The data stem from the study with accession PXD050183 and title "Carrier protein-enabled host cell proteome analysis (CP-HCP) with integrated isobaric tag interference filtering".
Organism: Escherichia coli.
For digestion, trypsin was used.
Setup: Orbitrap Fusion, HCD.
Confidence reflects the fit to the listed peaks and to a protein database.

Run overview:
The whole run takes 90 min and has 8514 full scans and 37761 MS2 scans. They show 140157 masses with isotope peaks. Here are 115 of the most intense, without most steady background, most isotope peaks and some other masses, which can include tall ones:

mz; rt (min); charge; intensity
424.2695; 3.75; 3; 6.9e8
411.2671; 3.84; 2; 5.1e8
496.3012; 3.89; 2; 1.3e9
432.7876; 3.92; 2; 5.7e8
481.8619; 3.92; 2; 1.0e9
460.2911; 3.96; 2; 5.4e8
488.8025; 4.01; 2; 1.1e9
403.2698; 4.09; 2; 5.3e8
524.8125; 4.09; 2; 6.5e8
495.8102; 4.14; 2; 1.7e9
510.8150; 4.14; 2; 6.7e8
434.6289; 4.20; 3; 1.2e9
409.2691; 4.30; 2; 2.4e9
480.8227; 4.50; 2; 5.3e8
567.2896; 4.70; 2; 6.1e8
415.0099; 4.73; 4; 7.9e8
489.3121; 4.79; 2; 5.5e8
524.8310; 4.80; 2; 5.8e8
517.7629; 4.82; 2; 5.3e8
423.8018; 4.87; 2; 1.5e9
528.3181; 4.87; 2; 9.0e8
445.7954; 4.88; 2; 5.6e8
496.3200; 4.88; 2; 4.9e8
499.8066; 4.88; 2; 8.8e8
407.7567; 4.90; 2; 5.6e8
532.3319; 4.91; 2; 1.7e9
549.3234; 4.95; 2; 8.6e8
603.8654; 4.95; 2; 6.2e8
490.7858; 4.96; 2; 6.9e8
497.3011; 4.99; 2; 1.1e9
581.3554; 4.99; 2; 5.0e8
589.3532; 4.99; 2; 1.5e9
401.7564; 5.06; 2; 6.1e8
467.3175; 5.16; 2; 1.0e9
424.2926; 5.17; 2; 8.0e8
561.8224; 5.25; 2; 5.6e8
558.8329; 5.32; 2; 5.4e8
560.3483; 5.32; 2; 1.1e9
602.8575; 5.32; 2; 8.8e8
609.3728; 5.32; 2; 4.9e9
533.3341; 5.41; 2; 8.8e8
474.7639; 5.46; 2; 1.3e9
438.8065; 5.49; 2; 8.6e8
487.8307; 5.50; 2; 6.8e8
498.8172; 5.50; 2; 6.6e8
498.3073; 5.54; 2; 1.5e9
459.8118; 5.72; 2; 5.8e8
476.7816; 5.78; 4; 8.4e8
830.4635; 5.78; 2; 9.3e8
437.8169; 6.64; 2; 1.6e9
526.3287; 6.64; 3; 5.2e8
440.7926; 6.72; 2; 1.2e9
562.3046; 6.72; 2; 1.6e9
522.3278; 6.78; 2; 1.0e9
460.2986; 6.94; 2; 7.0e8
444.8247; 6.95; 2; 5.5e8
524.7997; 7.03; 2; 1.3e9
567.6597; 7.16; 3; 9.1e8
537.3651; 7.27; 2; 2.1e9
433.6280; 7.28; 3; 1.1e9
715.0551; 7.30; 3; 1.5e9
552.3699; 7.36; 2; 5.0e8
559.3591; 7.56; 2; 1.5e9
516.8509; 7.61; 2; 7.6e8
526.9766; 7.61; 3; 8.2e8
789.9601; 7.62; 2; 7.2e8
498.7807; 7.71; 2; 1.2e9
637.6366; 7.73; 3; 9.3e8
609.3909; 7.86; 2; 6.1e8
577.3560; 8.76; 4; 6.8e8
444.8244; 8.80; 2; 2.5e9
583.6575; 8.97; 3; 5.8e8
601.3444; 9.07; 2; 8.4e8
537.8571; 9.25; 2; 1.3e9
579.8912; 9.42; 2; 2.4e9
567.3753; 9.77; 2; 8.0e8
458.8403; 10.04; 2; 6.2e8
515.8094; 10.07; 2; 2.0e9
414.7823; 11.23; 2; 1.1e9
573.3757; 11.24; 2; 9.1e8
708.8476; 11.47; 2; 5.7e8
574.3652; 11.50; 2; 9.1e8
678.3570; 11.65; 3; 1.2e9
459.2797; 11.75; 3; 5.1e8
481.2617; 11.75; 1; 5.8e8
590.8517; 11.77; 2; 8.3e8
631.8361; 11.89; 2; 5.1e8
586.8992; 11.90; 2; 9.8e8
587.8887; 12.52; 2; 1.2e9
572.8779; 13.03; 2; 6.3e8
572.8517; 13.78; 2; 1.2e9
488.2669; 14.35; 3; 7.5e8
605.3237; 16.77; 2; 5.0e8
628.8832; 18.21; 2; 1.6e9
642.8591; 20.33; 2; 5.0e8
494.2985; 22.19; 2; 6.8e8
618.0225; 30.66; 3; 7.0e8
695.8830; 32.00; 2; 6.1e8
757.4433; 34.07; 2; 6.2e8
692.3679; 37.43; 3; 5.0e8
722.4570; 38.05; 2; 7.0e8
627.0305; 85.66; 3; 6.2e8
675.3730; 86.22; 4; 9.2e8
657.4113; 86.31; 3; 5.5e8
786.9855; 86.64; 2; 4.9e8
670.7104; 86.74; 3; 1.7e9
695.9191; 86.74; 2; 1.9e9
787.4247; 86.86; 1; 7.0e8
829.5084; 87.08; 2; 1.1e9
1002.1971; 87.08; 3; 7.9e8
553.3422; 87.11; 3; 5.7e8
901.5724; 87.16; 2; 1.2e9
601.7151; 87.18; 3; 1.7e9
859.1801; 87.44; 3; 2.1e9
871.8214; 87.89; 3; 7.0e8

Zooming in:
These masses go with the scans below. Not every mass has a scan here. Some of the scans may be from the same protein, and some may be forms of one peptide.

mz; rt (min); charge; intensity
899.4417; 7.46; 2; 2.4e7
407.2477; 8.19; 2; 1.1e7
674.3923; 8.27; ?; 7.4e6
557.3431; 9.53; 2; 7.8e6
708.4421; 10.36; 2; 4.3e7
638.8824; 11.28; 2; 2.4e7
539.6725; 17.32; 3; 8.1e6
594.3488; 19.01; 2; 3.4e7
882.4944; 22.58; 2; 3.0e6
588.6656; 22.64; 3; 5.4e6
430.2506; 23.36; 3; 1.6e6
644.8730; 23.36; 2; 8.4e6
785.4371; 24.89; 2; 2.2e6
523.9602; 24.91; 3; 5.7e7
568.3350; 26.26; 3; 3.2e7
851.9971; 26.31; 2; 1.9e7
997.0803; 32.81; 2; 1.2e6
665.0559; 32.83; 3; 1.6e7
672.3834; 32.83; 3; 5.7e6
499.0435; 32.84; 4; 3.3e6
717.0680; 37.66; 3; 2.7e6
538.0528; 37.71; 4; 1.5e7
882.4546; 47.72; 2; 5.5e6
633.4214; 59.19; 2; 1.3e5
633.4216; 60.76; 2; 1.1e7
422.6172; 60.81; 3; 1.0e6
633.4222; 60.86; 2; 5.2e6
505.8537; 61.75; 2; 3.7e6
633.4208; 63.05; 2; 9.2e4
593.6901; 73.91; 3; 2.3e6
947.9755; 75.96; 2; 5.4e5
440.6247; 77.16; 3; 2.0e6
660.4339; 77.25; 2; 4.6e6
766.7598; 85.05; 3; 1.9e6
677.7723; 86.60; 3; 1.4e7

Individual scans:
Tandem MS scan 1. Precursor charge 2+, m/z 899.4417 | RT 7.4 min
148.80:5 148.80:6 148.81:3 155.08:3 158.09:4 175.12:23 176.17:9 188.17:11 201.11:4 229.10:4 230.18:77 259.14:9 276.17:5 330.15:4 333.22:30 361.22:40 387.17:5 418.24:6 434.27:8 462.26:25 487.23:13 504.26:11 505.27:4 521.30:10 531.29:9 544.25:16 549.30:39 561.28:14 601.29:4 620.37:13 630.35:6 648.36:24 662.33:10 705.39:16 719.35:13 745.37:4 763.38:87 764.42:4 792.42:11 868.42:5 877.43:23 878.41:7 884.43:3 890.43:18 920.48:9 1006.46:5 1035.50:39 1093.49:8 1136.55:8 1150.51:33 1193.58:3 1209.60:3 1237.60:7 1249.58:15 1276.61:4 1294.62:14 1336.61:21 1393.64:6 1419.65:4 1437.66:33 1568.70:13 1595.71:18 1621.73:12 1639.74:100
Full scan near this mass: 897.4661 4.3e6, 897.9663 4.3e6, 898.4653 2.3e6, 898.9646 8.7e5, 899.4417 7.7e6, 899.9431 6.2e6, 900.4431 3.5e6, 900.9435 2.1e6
Best candidate: (tmt)-MTSVGSQDTTGPMTR
Confidence in the match: 0.99
Competing matches: none close
Peak identities: 155.08 = internal GP; 158.09 = y1-NH3+; 175.12 = y1+; 201.11 = internal PM-CO; 229.10 = internal PM; 259.14 = y2-NH3+; 276.17 = y2+; 330.15 = internal PMT; 333.22 = a1+; 361.22 = b1+; 387.17 = internal TGPM; 434.27 = a2+; 462.26 = b2+; 487.23 = y4-NH3+; 504.26 = y4+; 521.30 = a3+; 531.29 = b3-H2O+; 544.25 = y5-NH3+; 549.30 = b3+; 561.28 = y5+; 630.35 = b4-H2O+; 648.36 = b4+; 662.33 = y6+; 705.39 = b5+; 719.35 = y14++; 745.37 = y7-H2O+; 763.38 = y7+; 764.42 = a6+; 792.42 = b6+; 878.41 = y8+; 890.43 = p-H2O++; 920.48 = b7+; 1006.46 = y9+; 1035.50 = b8+; 1093.49 = y10+; 1136.55 = b9+; 1150.51 = y11+; 1209.60 = a10+; 1237.60 = b10+; 1249.58 = y12+; 1276.61 = b11-H2O+; 1294.62 = b11+; 1336.61 = y13+; 1419.65 = y14-H2O+; 1437.66 = y14+

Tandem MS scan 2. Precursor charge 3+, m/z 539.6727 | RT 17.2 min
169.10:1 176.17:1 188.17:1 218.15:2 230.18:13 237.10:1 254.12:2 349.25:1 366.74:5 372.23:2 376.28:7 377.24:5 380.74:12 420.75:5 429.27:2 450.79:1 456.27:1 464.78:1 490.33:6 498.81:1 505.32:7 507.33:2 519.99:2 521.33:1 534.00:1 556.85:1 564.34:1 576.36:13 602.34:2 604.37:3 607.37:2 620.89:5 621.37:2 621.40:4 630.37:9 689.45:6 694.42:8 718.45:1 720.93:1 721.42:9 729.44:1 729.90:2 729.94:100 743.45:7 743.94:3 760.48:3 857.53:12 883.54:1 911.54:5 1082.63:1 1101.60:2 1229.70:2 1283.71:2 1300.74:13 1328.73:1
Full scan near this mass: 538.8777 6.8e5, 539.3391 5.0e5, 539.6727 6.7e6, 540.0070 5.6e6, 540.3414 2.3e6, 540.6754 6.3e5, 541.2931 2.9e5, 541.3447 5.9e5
Best candidate: (tmt)-FLNRPALAEK(tmt)
Confidence in the match: 0.99
Competing matches: none close
Peak identities: 349.25 = a1+; 372.23 = b4-NH3++; 376.28 = y1+; 377.24 = b1+; 380.74 = b4++; 420.75 = b5-NH3++; 429.27 = b5++; 456.27 = b6-NH3++; 464.78 = b6++; 490.33 = b2+; 498.81 = y7-NH3++; 505.32 = y2+; 507.33 = y7++; 521.33 = b7++; 534.00 = p-NH3+++; 556.85 = b8++; 564.34 = y8++; 576.36 = y3+; 604.37 = b3+; 620.89 = y9++; 621.37 = b9++; 689.45 = y4+; 743.45 = b4-NH3+; 760.48 = b4+; 857.53 = b5+; 911.54 = b6-NH3+

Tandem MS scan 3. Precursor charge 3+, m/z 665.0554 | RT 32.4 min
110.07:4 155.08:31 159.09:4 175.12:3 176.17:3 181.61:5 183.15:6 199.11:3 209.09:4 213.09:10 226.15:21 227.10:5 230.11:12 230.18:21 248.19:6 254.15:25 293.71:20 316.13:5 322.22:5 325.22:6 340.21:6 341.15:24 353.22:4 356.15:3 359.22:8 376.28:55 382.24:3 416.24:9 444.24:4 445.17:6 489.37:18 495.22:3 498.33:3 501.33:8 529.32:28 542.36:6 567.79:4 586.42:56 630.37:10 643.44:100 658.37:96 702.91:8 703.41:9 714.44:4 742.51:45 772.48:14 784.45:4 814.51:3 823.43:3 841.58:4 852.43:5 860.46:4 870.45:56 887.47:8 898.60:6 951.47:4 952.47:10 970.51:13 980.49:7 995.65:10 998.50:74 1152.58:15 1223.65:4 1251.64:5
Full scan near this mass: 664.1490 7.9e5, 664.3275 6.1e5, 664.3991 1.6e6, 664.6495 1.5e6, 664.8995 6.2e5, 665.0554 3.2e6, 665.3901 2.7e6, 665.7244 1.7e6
Best candidate: (tmt)-EGIEPDQPGVVGPIK(tmt)
Confidence in the match: 0.99
Competing matches: none close
Peak identities: 155.08 = internal PG; 199.11 = internal EP-CO; 209.09 = internal EP-H2O; 213.09 = internal PD; 227.10 = internal EP; 254.15 = internal PGV; 293.71 = y3++; 322.22 = y4++; 359.22 = b1+; 376.28 = y1+; 416.24 = b2+; 489.37 = y2+; 498.33 = y8++; 501.33 = a3+; 529.32 = b3+; 586.42 = y3+; 630.37 = a4+; 643.44 = y4+; 658.37 = b4+; 742.51 = y5+; 841.58 = y6+; 852.43 = b6-H2O+; 870.45 = b6+; 898.60 = y7+; 970.51 = a7+; 980.49 = b7-H2O+; 995.65 = y8+; 998.50 = b7+; 1152.58 = b9+; 1223.65 = a10+; 1251.64 = b10+

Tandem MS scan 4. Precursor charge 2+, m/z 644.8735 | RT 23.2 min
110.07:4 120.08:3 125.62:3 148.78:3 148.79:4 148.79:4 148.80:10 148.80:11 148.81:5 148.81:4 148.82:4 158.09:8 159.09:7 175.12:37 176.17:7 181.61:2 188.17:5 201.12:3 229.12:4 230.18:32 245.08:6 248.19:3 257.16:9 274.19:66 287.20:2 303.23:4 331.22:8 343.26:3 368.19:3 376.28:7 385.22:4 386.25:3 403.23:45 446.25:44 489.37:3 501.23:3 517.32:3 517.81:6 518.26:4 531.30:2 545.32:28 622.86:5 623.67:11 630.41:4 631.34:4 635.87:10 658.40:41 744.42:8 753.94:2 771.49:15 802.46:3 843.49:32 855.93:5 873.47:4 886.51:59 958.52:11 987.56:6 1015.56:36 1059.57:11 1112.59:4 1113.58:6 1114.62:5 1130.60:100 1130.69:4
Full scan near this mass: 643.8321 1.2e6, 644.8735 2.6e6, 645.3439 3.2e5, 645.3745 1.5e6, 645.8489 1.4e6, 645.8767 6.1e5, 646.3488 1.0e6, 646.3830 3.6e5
Best candidate: (tmt)-TDVLIDEVR
Confidence in the match: 0.99
Competing matches: none close
Peak identities: 158.09 = y1-NH3+; 175.12 = y1+; 201.12 = internal ID-CO; 229.12 = internal ID; 245.08 = internal DE; 257.16 = y2-NH3+; 274.19 = y2+; 331.22 = b1+; 385.22 = y3-H2O+; 403.23 = y3+; 446.25 = b2+; 501.23 = y4-NH3+; 517.32 = a3+; 518.26 = y4+; 545.32 = b3+; 631.34 = y5+; 635.87 = p-H2O++; 658.40 = b4+; 744.42 = y6+; 771.49 = b5+; 843.49 = y7+; 886.51 = b6+; 958.52 = y8+; 987.56 = a7+; 1015.56 = b7+; 1114.62 = b8+

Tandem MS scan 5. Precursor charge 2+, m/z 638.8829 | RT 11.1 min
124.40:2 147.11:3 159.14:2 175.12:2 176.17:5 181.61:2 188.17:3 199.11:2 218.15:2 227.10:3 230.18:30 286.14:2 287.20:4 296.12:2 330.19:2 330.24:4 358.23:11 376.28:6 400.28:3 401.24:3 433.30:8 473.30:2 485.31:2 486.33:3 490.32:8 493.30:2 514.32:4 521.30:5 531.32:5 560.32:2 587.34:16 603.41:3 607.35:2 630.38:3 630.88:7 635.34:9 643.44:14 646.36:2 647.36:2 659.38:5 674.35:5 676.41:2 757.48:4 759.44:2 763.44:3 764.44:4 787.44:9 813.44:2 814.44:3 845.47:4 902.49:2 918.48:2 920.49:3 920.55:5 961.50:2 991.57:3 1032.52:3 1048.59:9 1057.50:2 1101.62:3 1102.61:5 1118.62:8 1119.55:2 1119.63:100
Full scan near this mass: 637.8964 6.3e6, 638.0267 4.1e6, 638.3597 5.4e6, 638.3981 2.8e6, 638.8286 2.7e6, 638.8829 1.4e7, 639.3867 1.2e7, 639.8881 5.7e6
Best candidate: (tmt)-GGGLC(cam)LGGK(tmt)
Confidence in the match: 0.90
Competing matches: none close
Peak identities: 287.20 = b1+; 376.28 = y1+; 401.24 = b3+; 433.30 = y2+; 473.30 = y3-NH3+; 486.33 = a4+; 490.32 = y3+; 514.32 = b4+; 603.41 = y4+; 630.38 = p-NH3++; 646.36 = a5+; 674.35 = b5+; 759.44 = a6+; 763.44 = y5+; 787.44 = b6+

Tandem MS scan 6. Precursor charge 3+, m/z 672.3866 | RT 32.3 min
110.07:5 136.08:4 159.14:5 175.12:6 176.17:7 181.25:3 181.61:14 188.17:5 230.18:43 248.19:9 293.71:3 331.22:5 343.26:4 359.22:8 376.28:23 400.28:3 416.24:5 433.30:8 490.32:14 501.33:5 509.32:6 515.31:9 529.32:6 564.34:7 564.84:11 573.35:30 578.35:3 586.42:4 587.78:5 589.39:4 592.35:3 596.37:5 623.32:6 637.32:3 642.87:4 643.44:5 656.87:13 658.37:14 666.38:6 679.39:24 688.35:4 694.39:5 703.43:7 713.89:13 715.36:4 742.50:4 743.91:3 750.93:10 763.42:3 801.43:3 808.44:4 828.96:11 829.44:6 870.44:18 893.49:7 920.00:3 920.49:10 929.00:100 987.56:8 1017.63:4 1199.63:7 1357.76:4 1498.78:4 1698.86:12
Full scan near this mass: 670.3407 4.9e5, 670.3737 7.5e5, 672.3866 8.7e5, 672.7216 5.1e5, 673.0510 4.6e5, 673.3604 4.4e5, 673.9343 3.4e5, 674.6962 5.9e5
Best candidate: unknown

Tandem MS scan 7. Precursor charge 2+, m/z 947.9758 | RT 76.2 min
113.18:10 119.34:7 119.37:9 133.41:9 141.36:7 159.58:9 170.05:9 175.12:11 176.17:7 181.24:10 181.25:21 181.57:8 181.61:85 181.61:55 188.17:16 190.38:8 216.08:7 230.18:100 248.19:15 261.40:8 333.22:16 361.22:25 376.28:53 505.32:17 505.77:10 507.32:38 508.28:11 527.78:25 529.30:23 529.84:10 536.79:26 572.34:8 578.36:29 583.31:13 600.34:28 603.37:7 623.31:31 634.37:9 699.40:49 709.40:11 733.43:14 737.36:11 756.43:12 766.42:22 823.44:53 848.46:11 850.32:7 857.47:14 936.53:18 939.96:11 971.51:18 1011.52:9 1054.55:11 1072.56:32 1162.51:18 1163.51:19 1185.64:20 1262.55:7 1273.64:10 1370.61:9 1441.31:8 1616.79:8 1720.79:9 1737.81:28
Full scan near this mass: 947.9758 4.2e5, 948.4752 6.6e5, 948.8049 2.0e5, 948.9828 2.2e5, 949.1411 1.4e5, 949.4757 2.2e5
Best candidate: (tmt)-MFDNFYDVEEK(tmt)
Confidence in the match: 0.99
Competing matches: none close
Peak identities: 333.22 = a1+; 361.22 = b1+; 376.28 = y1+; 505.32 = y2+; 508.28 = b2+; 623.31 = b3+; 634.37 = y3+; 733.43 = y4+; 737.36 = b4+; 848.46 = y5+; 1011.52 = y6+; 1162.51 = b7+; 1163.51 = b7+ iso1

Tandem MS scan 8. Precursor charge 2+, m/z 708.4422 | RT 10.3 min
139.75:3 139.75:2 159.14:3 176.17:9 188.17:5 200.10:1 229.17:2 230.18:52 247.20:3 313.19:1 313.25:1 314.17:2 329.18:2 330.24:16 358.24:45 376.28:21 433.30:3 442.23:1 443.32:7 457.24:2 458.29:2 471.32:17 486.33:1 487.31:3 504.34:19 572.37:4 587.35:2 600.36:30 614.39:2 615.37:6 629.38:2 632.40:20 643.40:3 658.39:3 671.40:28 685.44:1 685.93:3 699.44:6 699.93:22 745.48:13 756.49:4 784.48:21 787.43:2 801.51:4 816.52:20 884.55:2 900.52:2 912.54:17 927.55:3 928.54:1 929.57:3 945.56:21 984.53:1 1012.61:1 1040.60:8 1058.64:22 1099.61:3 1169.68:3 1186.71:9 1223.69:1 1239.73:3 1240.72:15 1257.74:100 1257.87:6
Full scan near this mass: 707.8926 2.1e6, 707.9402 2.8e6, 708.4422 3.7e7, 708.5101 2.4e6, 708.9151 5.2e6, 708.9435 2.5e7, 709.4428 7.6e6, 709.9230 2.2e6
Best candidate: (tmt)-QIEALQQK(tmt)
Confidence in the match: 0.99
Competing matches: none close
Peak identities: 330.24 = a1+; 358.24 = b1+; 376.28 = y1+; 443.32 = a2+; 471.32 = b2+; 486.33 = y2-H2O+; 487.31 = y2-NH3+; 504.34 = y2+; 572.37 = a3+; 600.36 = b3+; 614.39 = y3-H2O+; 615.37 = y3-NH3+; 632.40 = y3+; 643.40 = a4+; 671.40 = b4+; 699.44 = p-H2O++; 699.93 = p-NH3++; 745.48 = y4+; 756.49 = a5+; 784.48 = b5+; 816.52 = y5+; 884.55 = a6+; 912.54 = b6+; 927.55 = y6-H2O+; 928.54 = y6-NH3+; 945.56 = y6+; 1012.61 = a7+; 1040.60 = b7+; 1058.64 = y7+

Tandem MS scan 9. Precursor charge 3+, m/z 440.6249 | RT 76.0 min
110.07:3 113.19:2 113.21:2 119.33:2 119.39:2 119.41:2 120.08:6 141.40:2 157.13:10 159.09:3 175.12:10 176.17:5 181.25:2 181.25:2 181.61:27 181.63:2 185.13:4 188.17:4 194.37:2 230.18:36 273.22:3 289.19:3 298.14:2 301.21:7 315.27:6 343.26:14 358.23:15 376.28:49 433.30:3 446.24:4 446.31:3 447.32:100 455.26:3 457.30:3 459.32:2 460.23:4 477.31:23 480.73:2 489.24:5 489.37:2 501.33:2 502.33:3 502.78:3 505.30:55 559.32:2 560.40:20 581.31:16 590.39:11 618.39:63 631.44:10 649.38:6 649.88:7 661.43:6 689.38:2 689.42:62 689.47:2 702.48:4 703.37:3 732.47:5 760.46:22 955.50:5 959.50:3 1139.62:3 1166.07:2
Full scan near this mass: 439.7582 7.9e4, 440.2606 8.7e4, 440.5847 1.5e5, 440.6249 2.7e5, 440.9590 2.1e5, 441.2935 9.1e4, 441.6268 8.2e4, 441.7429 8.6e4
Best candidate: (tmt)-AGFLAAIAK(tmt)
Confidence in the match: 0.99
Competing matches: none close
Peak identities: 120.08 = imm(F); 273.22 = a1+; 301.21 = b1+; 358.23 = b2+; 376.28 = y1+; 447.32 = y2+; 477.31 = a3+; 505.30 = b3+; 560.40 = y3+; 590.39 = a4+; 618.39 = b4+; 631.44 = y4+; 661.43 = a5+; 689.42 = b5+; 702.48 = y5+; 732.47 = a6+; 760.46 = b6+

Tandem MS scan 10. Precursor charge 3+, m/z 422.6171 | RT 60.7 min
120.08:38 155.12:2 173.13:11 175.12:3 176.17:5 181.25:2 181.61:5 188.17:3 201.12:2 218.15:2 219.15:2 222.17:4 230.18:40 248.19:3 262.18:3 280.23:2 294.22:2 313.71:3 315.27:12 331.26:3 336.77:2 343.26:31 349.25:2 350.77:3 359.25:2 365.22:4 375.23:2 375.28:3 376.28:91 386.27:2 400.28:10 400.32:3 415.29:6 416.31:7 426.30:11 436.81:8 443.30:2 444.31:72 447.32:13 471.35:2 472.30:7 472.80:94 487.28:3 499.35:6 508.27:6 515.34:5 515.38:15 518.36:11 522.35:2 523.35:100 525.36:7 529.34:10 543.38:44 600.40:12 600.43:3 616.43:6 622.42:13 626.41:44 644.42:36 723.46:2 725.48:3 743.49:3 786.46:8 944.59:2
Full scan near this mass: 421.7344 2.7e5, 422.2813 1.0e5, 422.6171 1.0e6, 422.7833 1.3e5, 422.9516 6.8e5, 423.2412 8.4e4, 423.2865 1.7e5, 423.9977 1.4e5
Best candidate: (tmt)-LTVTVFK(tmt)
Confidence in the match: 0.99
Competing matches: none close
Peak identities: 120.08 = imm(F); 262.18 = y2++; 315.27 = a1+; 343.26 = b1+; 359.25 = y1-NH3+; 376.28 = y1+; 416.31 = a2+; 426.30 = b2-H2O+; 444.31 = b2+; 515.38 = a3+; 523.35 = y2+; 525.36 = b3-H2O+; 543.38 = b3+; 616.43 = a4+; 622.42 = y3+; 626.41 = b4-H2O+; 644.42 = b4+; 723.46 = y4+; 725.48 = b5-H2O+; 743.49 = b5+

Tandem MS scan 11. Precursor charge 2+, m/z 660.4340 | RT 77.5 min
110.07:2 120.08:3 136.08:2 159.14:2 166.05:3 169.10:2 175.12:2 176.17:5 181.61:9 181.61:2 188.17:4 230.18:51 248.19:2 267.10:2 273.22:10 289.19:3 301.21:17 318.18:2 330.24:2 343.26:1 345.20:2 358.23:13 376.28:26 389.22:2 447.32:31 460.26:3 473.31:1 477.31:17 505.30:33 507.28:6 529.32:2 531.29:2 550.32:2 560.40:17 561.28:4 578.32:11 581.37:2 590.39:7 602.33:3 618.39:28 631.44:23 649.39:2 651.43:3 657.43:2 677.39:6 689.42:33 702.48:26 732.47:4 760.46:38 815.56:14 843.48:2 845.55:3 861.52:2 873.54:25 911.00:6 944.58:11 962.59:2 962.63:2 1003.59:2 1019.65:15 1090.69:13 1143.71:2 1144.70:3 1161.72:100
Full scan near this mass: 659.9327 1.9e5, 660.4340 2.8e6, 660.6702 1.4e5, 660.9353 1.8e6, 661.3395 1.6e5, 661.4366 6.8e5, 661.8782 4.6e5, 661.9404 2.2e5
The same neutral mass as scan 9, in a different charge state, but 2 min later. Shared peaks include that scan's b4+, b5+, b6+, y1+, y2+, y3+, y4+ and y5+.
Best candidate: (tmt)-AGFLAAIAK(tmt)
Confidence in the match: 0.99
Competing matches: none close
Peak identities: 120.08 = imm(F); 273.22 = a1+; 301.21 = b1+; 330.24 = a2+; 358.23 = b2+; 376.28 = y1+; 447.32 = y2+; 473.31 = y7-NH3++; 477.31 = a3+; 505.30 = b3+; 560.40 = y3+; 590.39 = a4+; 618.39 = b4+; 631.44 = y4+; 651.43 = p-H2O++; 689.42 = b5+; 702.48 = y5+; 732.47 = a6+; 760.46 = b6+; 815.56 = y6+; 845.55 = a7+; 873.54 = b7+; 944.58 = b8+; 962.63 = y7+; 1019.65 = y8+

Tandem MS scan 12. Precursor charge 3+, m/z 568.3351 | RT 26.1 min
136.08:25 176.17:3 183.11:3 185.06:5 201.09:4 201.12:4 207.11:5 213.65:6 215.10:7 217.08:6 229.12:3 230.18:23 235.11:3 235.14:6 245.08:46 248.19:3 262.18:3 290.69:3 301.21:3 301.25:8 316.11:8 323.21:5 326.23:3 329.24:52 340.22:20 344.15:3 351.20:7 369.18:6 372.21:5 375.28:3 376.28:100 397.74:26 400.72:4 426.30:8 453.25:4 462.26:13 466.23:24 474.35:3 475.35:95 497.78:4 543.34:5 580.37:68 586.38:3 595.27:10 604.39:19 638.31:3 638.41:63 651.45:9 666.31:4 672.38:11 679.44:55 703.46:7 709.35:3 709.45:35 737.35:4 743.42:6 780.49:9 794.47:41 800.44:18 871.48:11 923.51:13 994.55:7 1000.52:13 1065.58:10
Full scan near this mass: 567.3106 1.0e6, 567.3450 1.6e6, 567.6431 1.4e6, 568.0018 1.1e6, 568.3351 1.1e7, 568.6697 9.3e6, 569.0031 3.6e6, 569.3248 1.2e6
Best candidate: (tmt)-VPPGVDEAAYVK(tmt)
Confidence in the match: 0.99
Competing matches: none close
Peak identities: 136.08 = imm(Y); 201.09 = internal EA; 207.11 = internal AY-CO; 215.10 = internal VD; 217.08 = internal DE-CO; 235.11 = internal AY; 245.08 = internal DE; 301.25 = a1+; 316.11 = internal DEA; 329.24 = b1+; 344.15 = internal VDE; 351.20 = internal PPGV; 369.18 = internal PGVD; 376.28 = y1+; 426.30 = b2+; 475.35 = y2+; 580.37 = b4+; 638.41 = y3+; 651.45 = a5+; 679.44 = b5+; 709.45 = y4+; 780.49 = y5+; 794.47 = b6+; 923.51 = b7+; 994.55 = b8+; 1065.58 = b9+

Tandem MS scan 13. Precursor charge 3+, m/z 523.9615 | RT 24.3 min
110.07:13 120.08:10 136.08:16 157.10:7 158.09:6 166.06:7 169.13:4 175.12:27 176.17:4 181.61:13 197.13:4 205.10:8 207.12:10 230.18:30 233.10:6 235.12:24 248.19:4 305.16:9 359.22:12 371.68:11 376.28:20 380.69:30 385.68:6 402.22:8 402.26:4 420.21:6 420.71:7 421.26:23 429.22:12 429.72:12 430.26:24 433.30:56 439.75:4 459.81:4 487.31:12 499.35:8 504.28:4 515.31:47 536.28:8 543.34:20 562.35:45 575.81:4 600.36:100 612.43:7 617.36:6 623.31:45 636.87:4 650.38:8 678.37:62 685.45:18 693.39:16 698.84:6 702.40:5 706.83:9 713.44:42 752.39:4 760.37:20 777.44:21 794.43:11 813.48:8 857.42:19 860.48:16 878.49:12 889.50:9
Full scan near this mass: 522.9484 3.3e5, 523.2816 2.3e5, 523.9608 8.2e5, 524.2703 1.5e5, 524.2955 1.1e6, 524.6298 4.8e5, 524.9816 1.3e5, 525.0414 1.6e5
Best candidate: (tmt)-EALGLPHSDVFR
Confidence in the match: 0.99
Competing matches: none close
Peak identities: 110.07 = imm(H); 120.08 = imm(F); 158.09 = y1-NH3+; 175.12 = y1+; 207.12 = internal PH-CO; 235.12 = internal PH; 305.16 = y2-NH3+; 371.68 = y6-H2O++; 380.69 = y6++; 420.21 = y7-H2O++; 421.26 = y3+; 429.22 = y7++; 429.72 = y7++ iso1; 536.28 = y4+; 623.31 = y5+; 713.44 = b5+; 760.37 = y6+; 857.42 = y7+

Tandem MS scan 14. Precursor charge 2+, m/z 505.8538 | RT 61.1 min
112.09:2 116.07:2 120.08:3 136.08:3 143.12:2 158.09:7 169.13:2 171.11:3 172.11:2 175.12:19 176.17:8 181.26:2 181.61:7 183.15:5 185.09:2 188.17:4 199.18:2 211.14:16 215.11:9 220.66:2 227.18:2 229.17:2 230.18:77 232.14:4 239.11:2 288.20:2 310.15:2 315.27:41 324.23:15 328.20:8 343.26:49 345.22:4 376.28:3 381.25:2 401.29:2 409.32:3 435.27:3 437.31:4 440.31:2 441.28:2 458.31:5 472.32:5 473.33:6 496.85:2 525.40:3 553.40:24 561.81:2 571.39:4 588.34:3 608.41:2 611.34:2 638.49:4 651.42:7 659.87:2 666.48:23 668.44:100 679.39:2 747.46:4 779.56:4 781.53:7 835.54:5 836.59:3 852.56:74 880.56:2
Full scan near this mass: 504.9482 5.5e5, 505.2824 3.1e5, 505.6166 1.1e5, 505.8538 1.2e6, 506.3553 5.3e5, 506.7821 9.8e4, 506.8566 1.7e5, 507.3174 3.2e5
Best candidate: (tmt)-IPLIIGR
Confidence in the match: 0.95
Competing matches: none close
Peak identities: 112.09 = imm(R-NH3); 143.12 = internal IG-CO; 158.09 = y1-NH3+; 171.11 = internal IG; 175.12 = y1+; 183.15 = internal PL-CO; 199.18 = internal LI-CO; 211.14 = internal PL; 215.11 = y2-NH3+; 227.18 = internal LI; 232.14 = y2+; 315.27 = a1+; 324.23 = internal PLI; 328.20 = y3-NH3+; 343.26 = b1+; 345.22 = y3+; 437.31 = internal PLII; 440.31 = b2+; 441.28 = y4-NH3+; 458.31 = y4+; 496.85 = p-H2O++; 525.40 = a3+; 553.40 = b3+; 571.39 = y5+; 638.49 = a4+; 651.42 = y6-NH3+; 666.48 = b4+; 668.44 = y6+; 779.56 = b5+; 836.59 = b6+

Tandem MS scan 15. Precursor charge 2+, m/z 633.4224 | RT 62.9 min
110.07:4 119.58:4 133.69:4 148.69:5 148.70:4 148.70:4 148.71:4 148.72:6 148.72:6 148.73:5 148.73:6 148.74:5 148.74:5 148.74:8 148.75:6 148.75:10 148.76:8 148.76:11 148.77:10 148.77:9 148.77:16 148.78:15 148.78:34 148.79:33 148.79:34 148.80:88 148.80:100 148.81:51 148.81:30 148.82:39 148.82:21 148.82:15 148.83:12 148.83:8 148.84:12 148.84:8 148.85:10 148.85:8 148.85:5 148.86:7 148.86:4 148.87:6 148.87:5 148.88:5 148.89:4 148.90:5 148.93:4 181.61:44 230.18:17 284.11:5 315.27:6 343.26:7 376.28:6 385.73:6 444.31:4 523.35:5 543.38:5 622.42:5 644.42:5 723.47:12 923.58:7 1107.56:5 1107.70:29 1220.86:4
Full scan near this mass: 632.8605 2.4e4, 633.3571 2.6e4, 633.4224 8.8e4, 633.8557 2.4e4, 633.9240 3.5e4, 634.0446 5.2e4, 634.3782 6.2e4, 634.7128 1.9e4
Same neutral mass as scan 10, at another charge, but 2 min later. Shared peaks include scan 10's b1+, b2+, b3+, b4+, y1+, y2+, y3+ and y4+.
Best candidate: (tmt)-LTVTVFK(tmt)
Confidence in the match: 0.85
Competing matches: none close
Peak identities: 315.27 = a1+; 343.26 = b1+; 376.28 = y1+; 444.31 = b2+; 523.35 = y2+; 543.38 = b3+; 622.42 = y3+; 644.42 = b4+; 723.47 = y4+; 923.58 = y6+

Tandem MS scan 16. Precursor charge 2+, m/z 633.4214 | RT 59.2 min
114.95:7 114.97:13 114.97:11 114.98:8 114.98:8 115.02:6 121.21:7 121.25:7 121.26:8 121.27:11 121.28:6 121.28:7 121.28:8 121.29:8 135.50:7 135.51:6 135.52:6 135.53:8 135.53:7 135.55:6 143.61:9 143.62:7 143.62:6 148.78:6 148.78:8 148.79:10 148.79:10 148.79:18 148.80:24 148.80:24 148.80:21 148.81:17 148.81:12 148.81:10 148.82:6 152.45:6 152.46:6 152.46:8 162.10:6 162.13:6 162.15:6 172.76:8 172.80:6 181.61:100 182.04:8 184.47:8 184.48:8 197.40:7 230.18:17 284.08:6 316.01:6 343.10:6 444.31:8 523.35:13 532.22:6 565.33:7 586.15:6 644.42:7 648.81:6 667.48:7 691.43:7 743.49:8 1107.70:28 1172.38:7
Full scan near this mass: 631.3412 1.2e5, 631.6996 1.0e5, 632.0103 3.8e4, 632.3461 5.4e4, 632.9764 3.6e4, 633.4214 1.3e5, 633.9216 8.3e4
Same neutral mass as scan 10, at another charge, but 2 min earlier. Shared peaks include scan 10's b2+, b4+, b5+ and y2+.
Best candidate: (tmt)-LTVTVFK(tmt)
Confidence in the match: 0.85
Competing matches: none close
Peak identities: 444.31 = b2+; 523.35 = y2+; 644.42 = b4+; 743.49 = b5+

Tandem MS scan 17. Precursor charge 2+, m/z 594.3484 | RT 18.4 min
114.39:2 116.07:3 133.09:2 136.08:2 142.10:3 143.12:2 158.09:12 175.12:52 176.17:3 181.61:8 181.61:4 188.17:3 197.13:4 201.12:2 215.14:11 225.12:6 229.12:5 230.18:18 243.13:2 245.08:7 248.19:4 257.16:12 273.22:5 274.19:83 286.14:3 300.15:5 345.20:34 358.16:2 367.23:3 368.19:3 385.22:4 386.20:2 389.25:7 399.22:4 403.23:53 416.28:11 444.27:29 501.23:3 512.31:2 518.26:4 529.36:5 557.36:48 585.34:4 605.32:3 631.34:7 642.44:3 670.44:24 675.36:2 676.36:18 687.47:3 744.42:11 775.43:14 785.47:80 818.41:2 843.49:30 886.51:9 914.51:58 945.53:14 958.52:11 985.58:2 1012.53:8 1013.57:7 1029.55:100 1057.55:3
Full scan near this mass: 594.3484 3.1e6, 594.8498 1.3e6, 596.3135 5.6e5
Against scan 4, the neutral mass is about 101.05 Da lighter. Recurring here: that scan's y1+, y2+, y3+, y4+, y5+, y6+ and y7+. Shifted by that mass: scan 4's b2+ to 345.20 (b1+ here), b3+ to 444.27 (b2+ here), b4+ to 557.36 (b3+ here), b5+ to 670.44 (b4+ here), b6+ to 785.47 (b5+ here).
Best candidate: (tmt)-DVLIDEVR
Confidence in the match: 0.99
Competing matches: none close
Peak identities: 158.09 = y1-NH3+; 175.12 = y1+; 201.12 = internal ID-CO; 229.12 = internal ID; 245.08 = internal DE; 257.16 = y2-NH3+; 274.19 = y2+; 345.20 = b1+; 358.16 = internal IDE; 385.22 = y3-H2O+; 386.20 = y3-NH3+; 403.23 = y3+; 416.28 = a2+; 444.27 = b2+; 501.23 = y4-NH3+; 518.26 = y4+; 529.36 = a3+; 557.36 = b3+; 585.34 = p-H2O++; 631.34 = y5+; 670.44 = b4+; 744.42 = y6+; 785.47 = b5+; 843.49 = y7+; 886.51 = a6+; 914.51 = b6+; 985.58 = a7+; 1013.57 = b7+

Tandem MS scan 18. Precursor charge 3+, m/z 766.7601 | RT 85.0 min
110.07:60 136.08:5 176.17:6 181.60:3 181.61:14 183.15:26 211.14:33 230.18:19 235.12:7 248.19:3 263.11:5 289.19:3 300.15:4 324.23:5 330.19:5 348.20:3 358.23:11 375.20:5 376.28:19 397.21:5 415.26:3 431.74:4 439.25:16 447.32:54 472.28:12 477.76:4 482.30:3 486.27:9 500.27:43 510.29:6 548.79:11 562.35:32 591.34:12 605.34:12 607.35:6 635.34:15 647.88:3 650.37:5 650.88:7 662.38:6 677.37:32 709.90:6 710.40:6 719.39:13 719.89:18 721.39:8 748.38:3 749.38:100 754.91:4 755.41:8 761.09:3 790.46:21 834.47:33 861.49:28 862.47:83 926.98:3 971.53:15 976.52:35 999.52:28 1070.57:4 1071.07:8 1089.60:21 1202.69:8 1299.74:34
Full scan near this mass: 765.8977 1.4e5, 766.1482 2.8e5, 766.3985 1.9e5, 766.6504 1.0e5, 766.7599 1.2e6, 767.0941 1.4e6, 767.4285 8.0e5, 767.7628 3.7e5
Best candidate: (tmt)-QGGYNIHPLIDALDDAK(tmt)
Confidence in the match: 0.99
Competing matches: none close
Peak identities: 110.07 = imm(H); 136.08 = imm(Y); 183.15 = internal PL-CO; 211.14 = internal PL; 235.12 = internal HP; 300.15 = internal IDA; 324.23 = internal PLI; 348.20 = internal IHP; 358.23 = b1+; 376.28 = y1+; 415.26 = b2+; 439.25 = internal PLID; 447.32 = y2+; 472.28 = b3+; 500.27 = b7++; 510.29 = internal PLIDA; 548.79 = b8++; 562.35 = y3+; 605.34 = b9++; 607.35 = a4+; 635.34 = b4+; 650.37 = y10++; 650.88 = y10++ iso1; 677.37 = y4+; 709.90 = y11-H2O++; 710.40 = y11-NH3++; 719.39 = b11++; 719.89 = b11++ iso1; 721.39 = a5+; 749.38 = b5+; 754.91 = b12++; 761.09 = p-NH3+++; 790.46 = y5+; 834.47 = a6+; 861.49 = y6+; 862.47 = b6+; 971.53 = a7+; 976.52 = y7+; 999.52 = b7+; 1089.60 = y8+; 1202.69 = y9+; 1299.74 = y10+

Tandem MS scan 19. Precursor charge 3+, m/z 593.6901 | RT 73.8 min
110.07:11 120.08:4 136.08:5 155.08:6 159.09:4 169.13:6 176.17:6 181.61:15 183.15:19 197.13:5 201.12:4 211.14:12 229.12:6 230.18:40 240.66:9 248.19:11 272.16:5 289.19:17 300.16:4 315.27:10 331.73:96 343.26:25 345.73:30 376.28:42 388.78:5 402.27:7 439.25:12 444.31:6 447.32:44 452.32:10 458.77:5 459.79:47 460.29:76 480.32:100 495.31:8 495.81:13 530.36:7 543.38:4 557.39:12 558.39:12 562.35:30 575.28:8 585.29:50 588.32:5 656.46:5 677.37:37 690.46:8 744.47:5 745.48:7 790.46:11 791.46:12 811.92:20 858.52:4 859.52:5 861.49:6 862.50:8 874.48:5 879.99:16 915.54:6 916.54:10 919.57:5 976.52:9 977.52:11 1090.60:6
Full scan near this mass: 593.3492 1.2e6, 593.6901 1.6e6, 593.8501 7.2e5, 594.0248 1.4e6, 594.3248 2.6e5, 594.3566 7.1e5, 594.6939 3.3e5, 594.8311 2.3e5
Relative to scan 18, the neutral mass is about 519.21 Da lighter. Shared peaks include that scan's y1+, y2+, y3+, y4+, y5+, y6+ and y7+. Shifted by that mass, divided by the ion's charge: that scan's b6+ to 343.26 (b1+ here), b7+ to 480.32 (b2+ here), b7++ to 240.66 (b2++ here), b8++ to 289.19 (b3++ here), b9++ to 345.73 (b4++ here).
Best candidate: (tmt)-IHPLIDALDDAK(tmt)
Confidence in the match: 0.99
Competing matches: none close
Peak identities: 110.07 = imm(H); 183.15 = internal PL-CO; 201.12 = internal ID-CO; 211.14 = internal PL; 229.12 = internal ID; 240.66 = b2++; 289.19 = b3++; 300.16 = internal IDA; 315.27 = a1+; 343.26 = b1+; 345.73 = b4++; 376.28 = y1+; 402.27 = b5++; 447.32 = y2+; 452.32 = a2+; 459.79 = b6++; 480.32 = b2+; 495.31 = b7++; 562.35 = y3+; 677.37 = y4+; 690.46 = b4+; 790.46 = y5+; 861.49 = y6+; 976.52 = y7+

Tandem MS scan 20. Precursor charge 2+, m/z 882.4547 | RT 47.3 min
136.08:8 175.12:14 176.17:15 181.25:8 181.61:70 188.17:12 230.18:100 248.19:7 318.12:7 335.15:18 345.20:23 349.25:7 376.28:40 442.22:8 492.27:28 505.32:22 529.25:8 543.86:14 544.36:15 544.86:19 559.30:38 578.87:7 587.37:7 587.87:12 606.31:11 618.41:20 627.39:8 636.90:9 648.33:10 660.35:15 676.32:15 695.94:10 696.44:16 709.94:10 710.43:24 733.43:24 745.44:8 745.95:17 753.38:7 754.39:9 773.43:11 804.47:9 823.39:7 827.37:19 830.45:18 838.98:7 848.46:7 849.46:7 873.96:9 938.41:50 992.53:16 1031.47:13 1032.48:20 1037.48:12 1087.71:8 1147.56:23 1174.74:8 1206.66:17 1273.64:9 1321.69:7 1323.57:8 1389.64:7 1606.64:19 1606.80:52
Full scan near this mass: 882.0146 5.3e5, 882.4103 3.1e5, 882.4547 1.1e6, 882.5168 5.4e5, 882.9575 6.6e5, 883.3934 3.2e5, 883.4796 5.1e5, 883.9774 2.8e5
Relative to scan 7, this peptide measures about 131.04 Da lighter. Recurring here: that scan's y1+, y2+, y4+ and y5+. Shifted by that mass: scan 7's b3+ to 492.27 (b2+ here), b4+ to 606.31 (b3+ here), b7+ to 1031.47 (b6+ here).
Best candidate: (tmt)-FDNFYDVEEK(tmt)
Confidence in the match: 0.99
Competing matches: none close
Peak identities: 136.08 = imm(Y); 349.25 = a1+; 376.28 = y1+; 492.27 = b2+; 505.32 = y2+; 606.31 = b3+; 733.43 = y4+; 753.38 = b4+; 830.45 = y5-H2O+; 848.46 = y5+; 849.46 = y5+ iso1; 1031.47 = b6+

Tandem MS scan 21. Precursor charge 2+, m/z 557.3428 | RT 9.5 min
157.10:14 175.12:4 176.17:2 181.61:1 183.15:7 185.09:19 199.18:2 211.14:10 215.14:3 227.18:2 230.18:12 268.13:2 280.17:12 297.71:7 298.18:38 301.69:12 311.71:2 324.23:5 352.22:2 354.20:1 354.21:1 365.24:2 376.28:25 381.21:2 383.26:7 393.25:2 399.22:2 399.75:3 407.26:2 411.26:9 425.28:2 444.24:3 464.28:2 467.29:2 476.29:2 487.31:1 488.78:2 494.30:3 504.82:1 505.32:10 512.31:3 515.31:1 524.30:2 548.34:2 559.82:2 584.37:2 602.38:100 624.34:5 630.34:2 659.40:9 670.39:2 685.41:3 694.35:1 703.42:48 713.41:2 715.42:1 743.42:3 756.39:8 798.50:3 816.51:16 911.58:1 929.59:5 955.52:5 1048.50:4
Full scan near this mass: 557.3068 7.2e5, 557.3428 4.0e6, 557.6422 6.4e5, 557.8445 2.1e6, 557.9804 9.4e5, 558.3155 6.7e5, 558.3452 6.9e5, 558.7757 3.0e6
Best candidate: SPLLTPEK(tmt)
Confidence in the match: 0.99
Competing matches: none close
Peak identities: 157.10 = a2+; 183.15 = internal PL-CO; 185.09 = b2+; 199.18 = internal LL-CO; 211.14 = internal PL; 215.14 = internal LT; 227.18 = internal LL; 280.17 = b3-H2O+; 298.18 = b3+; 324.23 = internal PLL; 352.22 = y4++; 376.28 = y1+; 383.26 = a4+; 393.25 = b4-H2O+; 399.75 = y5-H2O++; 411.26 = b4+; 425.28 = internal PLLT; 487.31 = y2-H2O+; 494.30 = b5-H2O+; 504.82 = y7-H2O++; 505.32 = y2+; 512.31 = b5+; 548.34 = p-H2O++; 584.37 = y3-H2O+; 602.38 = y3+; 685.41 = y4-H2O+; 703.42 = y4+; 798.50 = y5-H2O+; 816.51 = y5+; 911.58 = y6-H2O+; 929.59 = y6+

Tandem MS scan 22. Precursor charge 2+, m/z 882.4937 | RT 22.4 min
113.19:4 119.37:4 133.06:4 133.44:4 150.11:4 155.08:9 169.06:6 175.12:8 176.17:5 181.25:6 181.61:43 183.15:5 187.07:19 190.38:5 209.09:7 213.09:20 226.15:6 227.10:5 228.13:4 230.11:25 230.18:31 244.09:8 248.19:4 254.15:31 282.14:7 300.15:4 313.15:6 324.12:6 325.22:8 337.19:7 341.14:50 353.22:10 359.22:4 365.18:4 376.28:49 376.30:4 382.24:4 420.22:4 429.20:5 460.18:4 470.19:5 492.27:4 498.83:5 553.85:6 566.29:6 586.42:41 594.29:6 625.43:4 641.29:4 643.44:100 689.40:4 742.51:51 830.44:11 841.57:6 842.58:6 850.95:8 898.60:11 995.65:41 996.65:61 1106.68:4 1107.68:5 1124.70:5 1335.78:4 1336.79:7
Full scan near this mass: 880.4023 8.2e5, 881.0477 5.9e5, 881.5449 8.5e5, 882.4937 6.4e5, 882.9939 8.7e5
Against scan 3, this peptide measures about 229.17 Da lighter. Shared peaks include that scan's y1+, y3+, y4+, y5+, y6+, y7+ and y8+. Moved by the same mass: that scan's b2+ to 187.07, b3+ to 300.15, b4+ to 429.20.
Best candidate: EGIEPDQPGVVGPIK(tmt)
Confidence in the match: 0.99
Competing matches: none close
Peak identities: 155.08 = internal PG; 169.06 = b2-H2O+; 187.07 = b2+; 209.09 = internal EP-H2O; 213.09 = internal PD; 227.10 = internal EP; 244.09 = internal DQ; 254.15 = internal PGV; 282.14 = b3-H2O+; 300.15 = b3+; 341.14 = internal PDQ; 353.22 = internal PGVV; 376.28 = y1+; 429.20 = b4+; 470.19 = internal EPDQ; 553.85 = y9-NH3++; 586.42 = y3+; 594.29 = internal PDQPGV; 625.43 = y4-H2O+; 643.44 = y4+; 742.51 = y5+; 841.57 = y6+; 842.58 = y6+ iso1; 898.60 = y7+; 995.65 = y8+; 1106.68 = y9-NH3+; 1107.68 = y9-NH3+ iso1; 1335.78 = y11+

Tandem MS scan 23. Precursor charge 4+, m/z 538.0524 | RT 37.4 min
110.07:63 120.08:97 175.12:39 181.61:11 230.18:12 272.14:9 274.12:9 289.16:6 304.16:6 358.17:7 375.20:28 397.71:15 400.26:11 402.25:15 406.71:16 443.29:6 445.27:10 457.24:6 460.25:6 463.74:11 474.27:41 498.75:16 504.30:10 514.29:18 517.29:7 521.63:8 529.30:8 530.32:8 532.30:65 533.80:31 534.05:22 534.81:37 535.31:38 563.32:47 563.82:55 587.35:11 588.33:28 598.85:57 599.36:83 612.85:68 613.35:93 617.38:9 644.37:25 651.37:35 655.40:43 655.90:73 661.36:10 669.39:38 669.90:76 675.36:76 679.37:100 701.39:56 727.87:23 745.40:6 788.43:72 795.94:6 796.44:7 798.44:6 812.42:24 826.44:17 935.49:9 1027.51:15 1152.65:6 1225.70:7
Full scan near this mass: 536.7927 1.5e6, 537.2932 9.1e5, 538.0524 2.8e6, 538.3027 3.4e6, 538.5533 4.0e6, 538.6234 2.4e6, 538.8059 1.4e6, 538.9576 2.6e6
Best candidate: (tmt)-GGVSLRPGDGVIHSWLNR
Confidence in the match: 0.99
Competing matches: none close
Peak identities: 110.07 = imm(H); 175.12 = y1+; 272.14 = y2-NH3+; 289.16 = y2+; 397.71 = y6-H2O++; 400.26 = b6++; 402.25 = y3+; 406.71 = y6++; 443.29 = b3+; 530.32 = b4+; 532.30 = y9-H2O++; 533.80 = p-NH3++++; 534.05 = p-NH3++++ iso1; 534.81 = b9++; 535.31 = b9++ iso1; 563.32 = b10++; 563.82 = b10++ iso1; 588.33 = y4+; 612.85 = b11++; 613.35 = b11++ iso1; 669.39 = b12++; 675.36 = y5+; 745.40 = y13-NH3++; 812.42 = y6+

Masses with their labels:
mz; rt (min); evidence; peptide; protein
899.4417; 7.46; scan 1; (tmt)-MTSVGSQDTTGPMTR; acnB
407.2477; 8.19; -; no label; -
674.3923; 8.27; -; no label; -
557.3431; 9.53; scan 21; SPLLTPEK(tmt); acnB
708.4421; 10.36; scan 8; (tmt)-QIEALQQK(tmt); acnB
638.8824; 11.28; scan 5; (tmt)-GGGLC(cam)LGGK(tmt); acnB
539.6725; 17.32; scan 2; (tmt)-FLNRPALAEK(tmt); acnB
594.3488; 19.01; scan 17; (tmt)-DVLIDEVR; acnB
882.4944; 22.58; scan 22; EGIEPDQPGVVGPIK(tmt); acnB
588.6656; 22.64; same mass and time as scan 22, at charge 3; EGIEPDQPGVVGPIK(tmt); acnB
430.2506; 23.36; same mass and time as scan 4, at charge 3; (tmt)-TDVLIDEVR; acnB
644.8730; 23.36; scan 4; (tmt)-TDVLIDEVR; acnB
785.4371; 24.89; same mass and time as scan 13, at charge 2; (tmt)-EALGLPHSDVFR; acnB
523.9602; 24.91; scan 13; (tmt)-EALGLPHSDVFR; acnB
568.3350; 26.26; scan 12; (tmt)-VPPGVDEAAYVK(tmt); acnB
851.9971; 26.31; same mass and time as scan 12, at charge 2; (tmt)-VPPGVDEAAYVK(tmt); acnB
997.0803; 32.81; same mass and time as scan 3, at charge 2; (tmt)-EGIEPDQPGVVGPIK(tmt); acnB
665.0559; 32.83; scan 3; (tmt)-EGIEPDQPGVVGPIK(tmt); acnB
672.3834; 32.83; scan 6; no label; -
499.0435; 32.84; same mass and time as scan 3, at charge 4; (tmt)-EGIEPDQPGVVGPIK(tmt); acnB
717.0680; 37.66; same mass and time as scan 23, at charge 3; (tmt)-GGVSLRPGDGVIHSWLNR; acnB
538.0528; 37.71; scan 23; (tmt)-GGVSLRPGDGVIHSWLNR; acnB
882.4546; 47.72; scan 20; (tmt)-FDNFYDVEEK(tmt); acnB
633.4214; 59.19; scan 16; (tmt)-LTVTVFK(tmt); acnB
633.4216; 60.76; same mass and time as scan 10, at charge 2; (tmt)-LTVTVFK(tmt); acnB
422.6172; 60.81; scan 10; (tmt)-LTVTVFK(tmt); acnB
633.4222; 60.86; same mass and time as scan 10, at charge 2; (tmt)-LTVTVFK(tmt); acnB
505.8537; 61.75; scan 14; (tmt)-IPLIIGR; acnB
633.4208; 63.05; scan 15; (tmt)-LTVTVFK(tmt); acnB
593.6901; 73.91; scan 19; (tmt)-IHPLIDALDDAK(tmt); acnB
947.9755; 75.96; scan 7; (tmt)-MFDNFYDVEEK(tmt); acnB
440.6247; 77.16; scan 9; (tmt)-AGFLAAIAK(tmt); acnB
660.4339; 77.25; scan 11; (tmt)-AGFLAAIAK(tmt); acnB
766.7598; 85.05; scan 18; (tmt)-QGGYNIHPLIDALDDAK(tmt); acnB
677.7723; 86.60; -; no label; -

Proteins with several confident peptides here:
- Scans 1, 2, 3, 4, 5, 7, 8, 9, 10, 11, 12, 13, 14, 15, 16, 17, 18, 19, 20, 21, 22 and 23: 18 peptides of Aconitate hydratase B (acnB, P36683). These scans cover residues 53-73, 78-85, 94-110, 125-135, 156-172, 207-229, 269-277, 332-340, 345-351, 359-370, 408-422 and 468-485 of its 865 residues.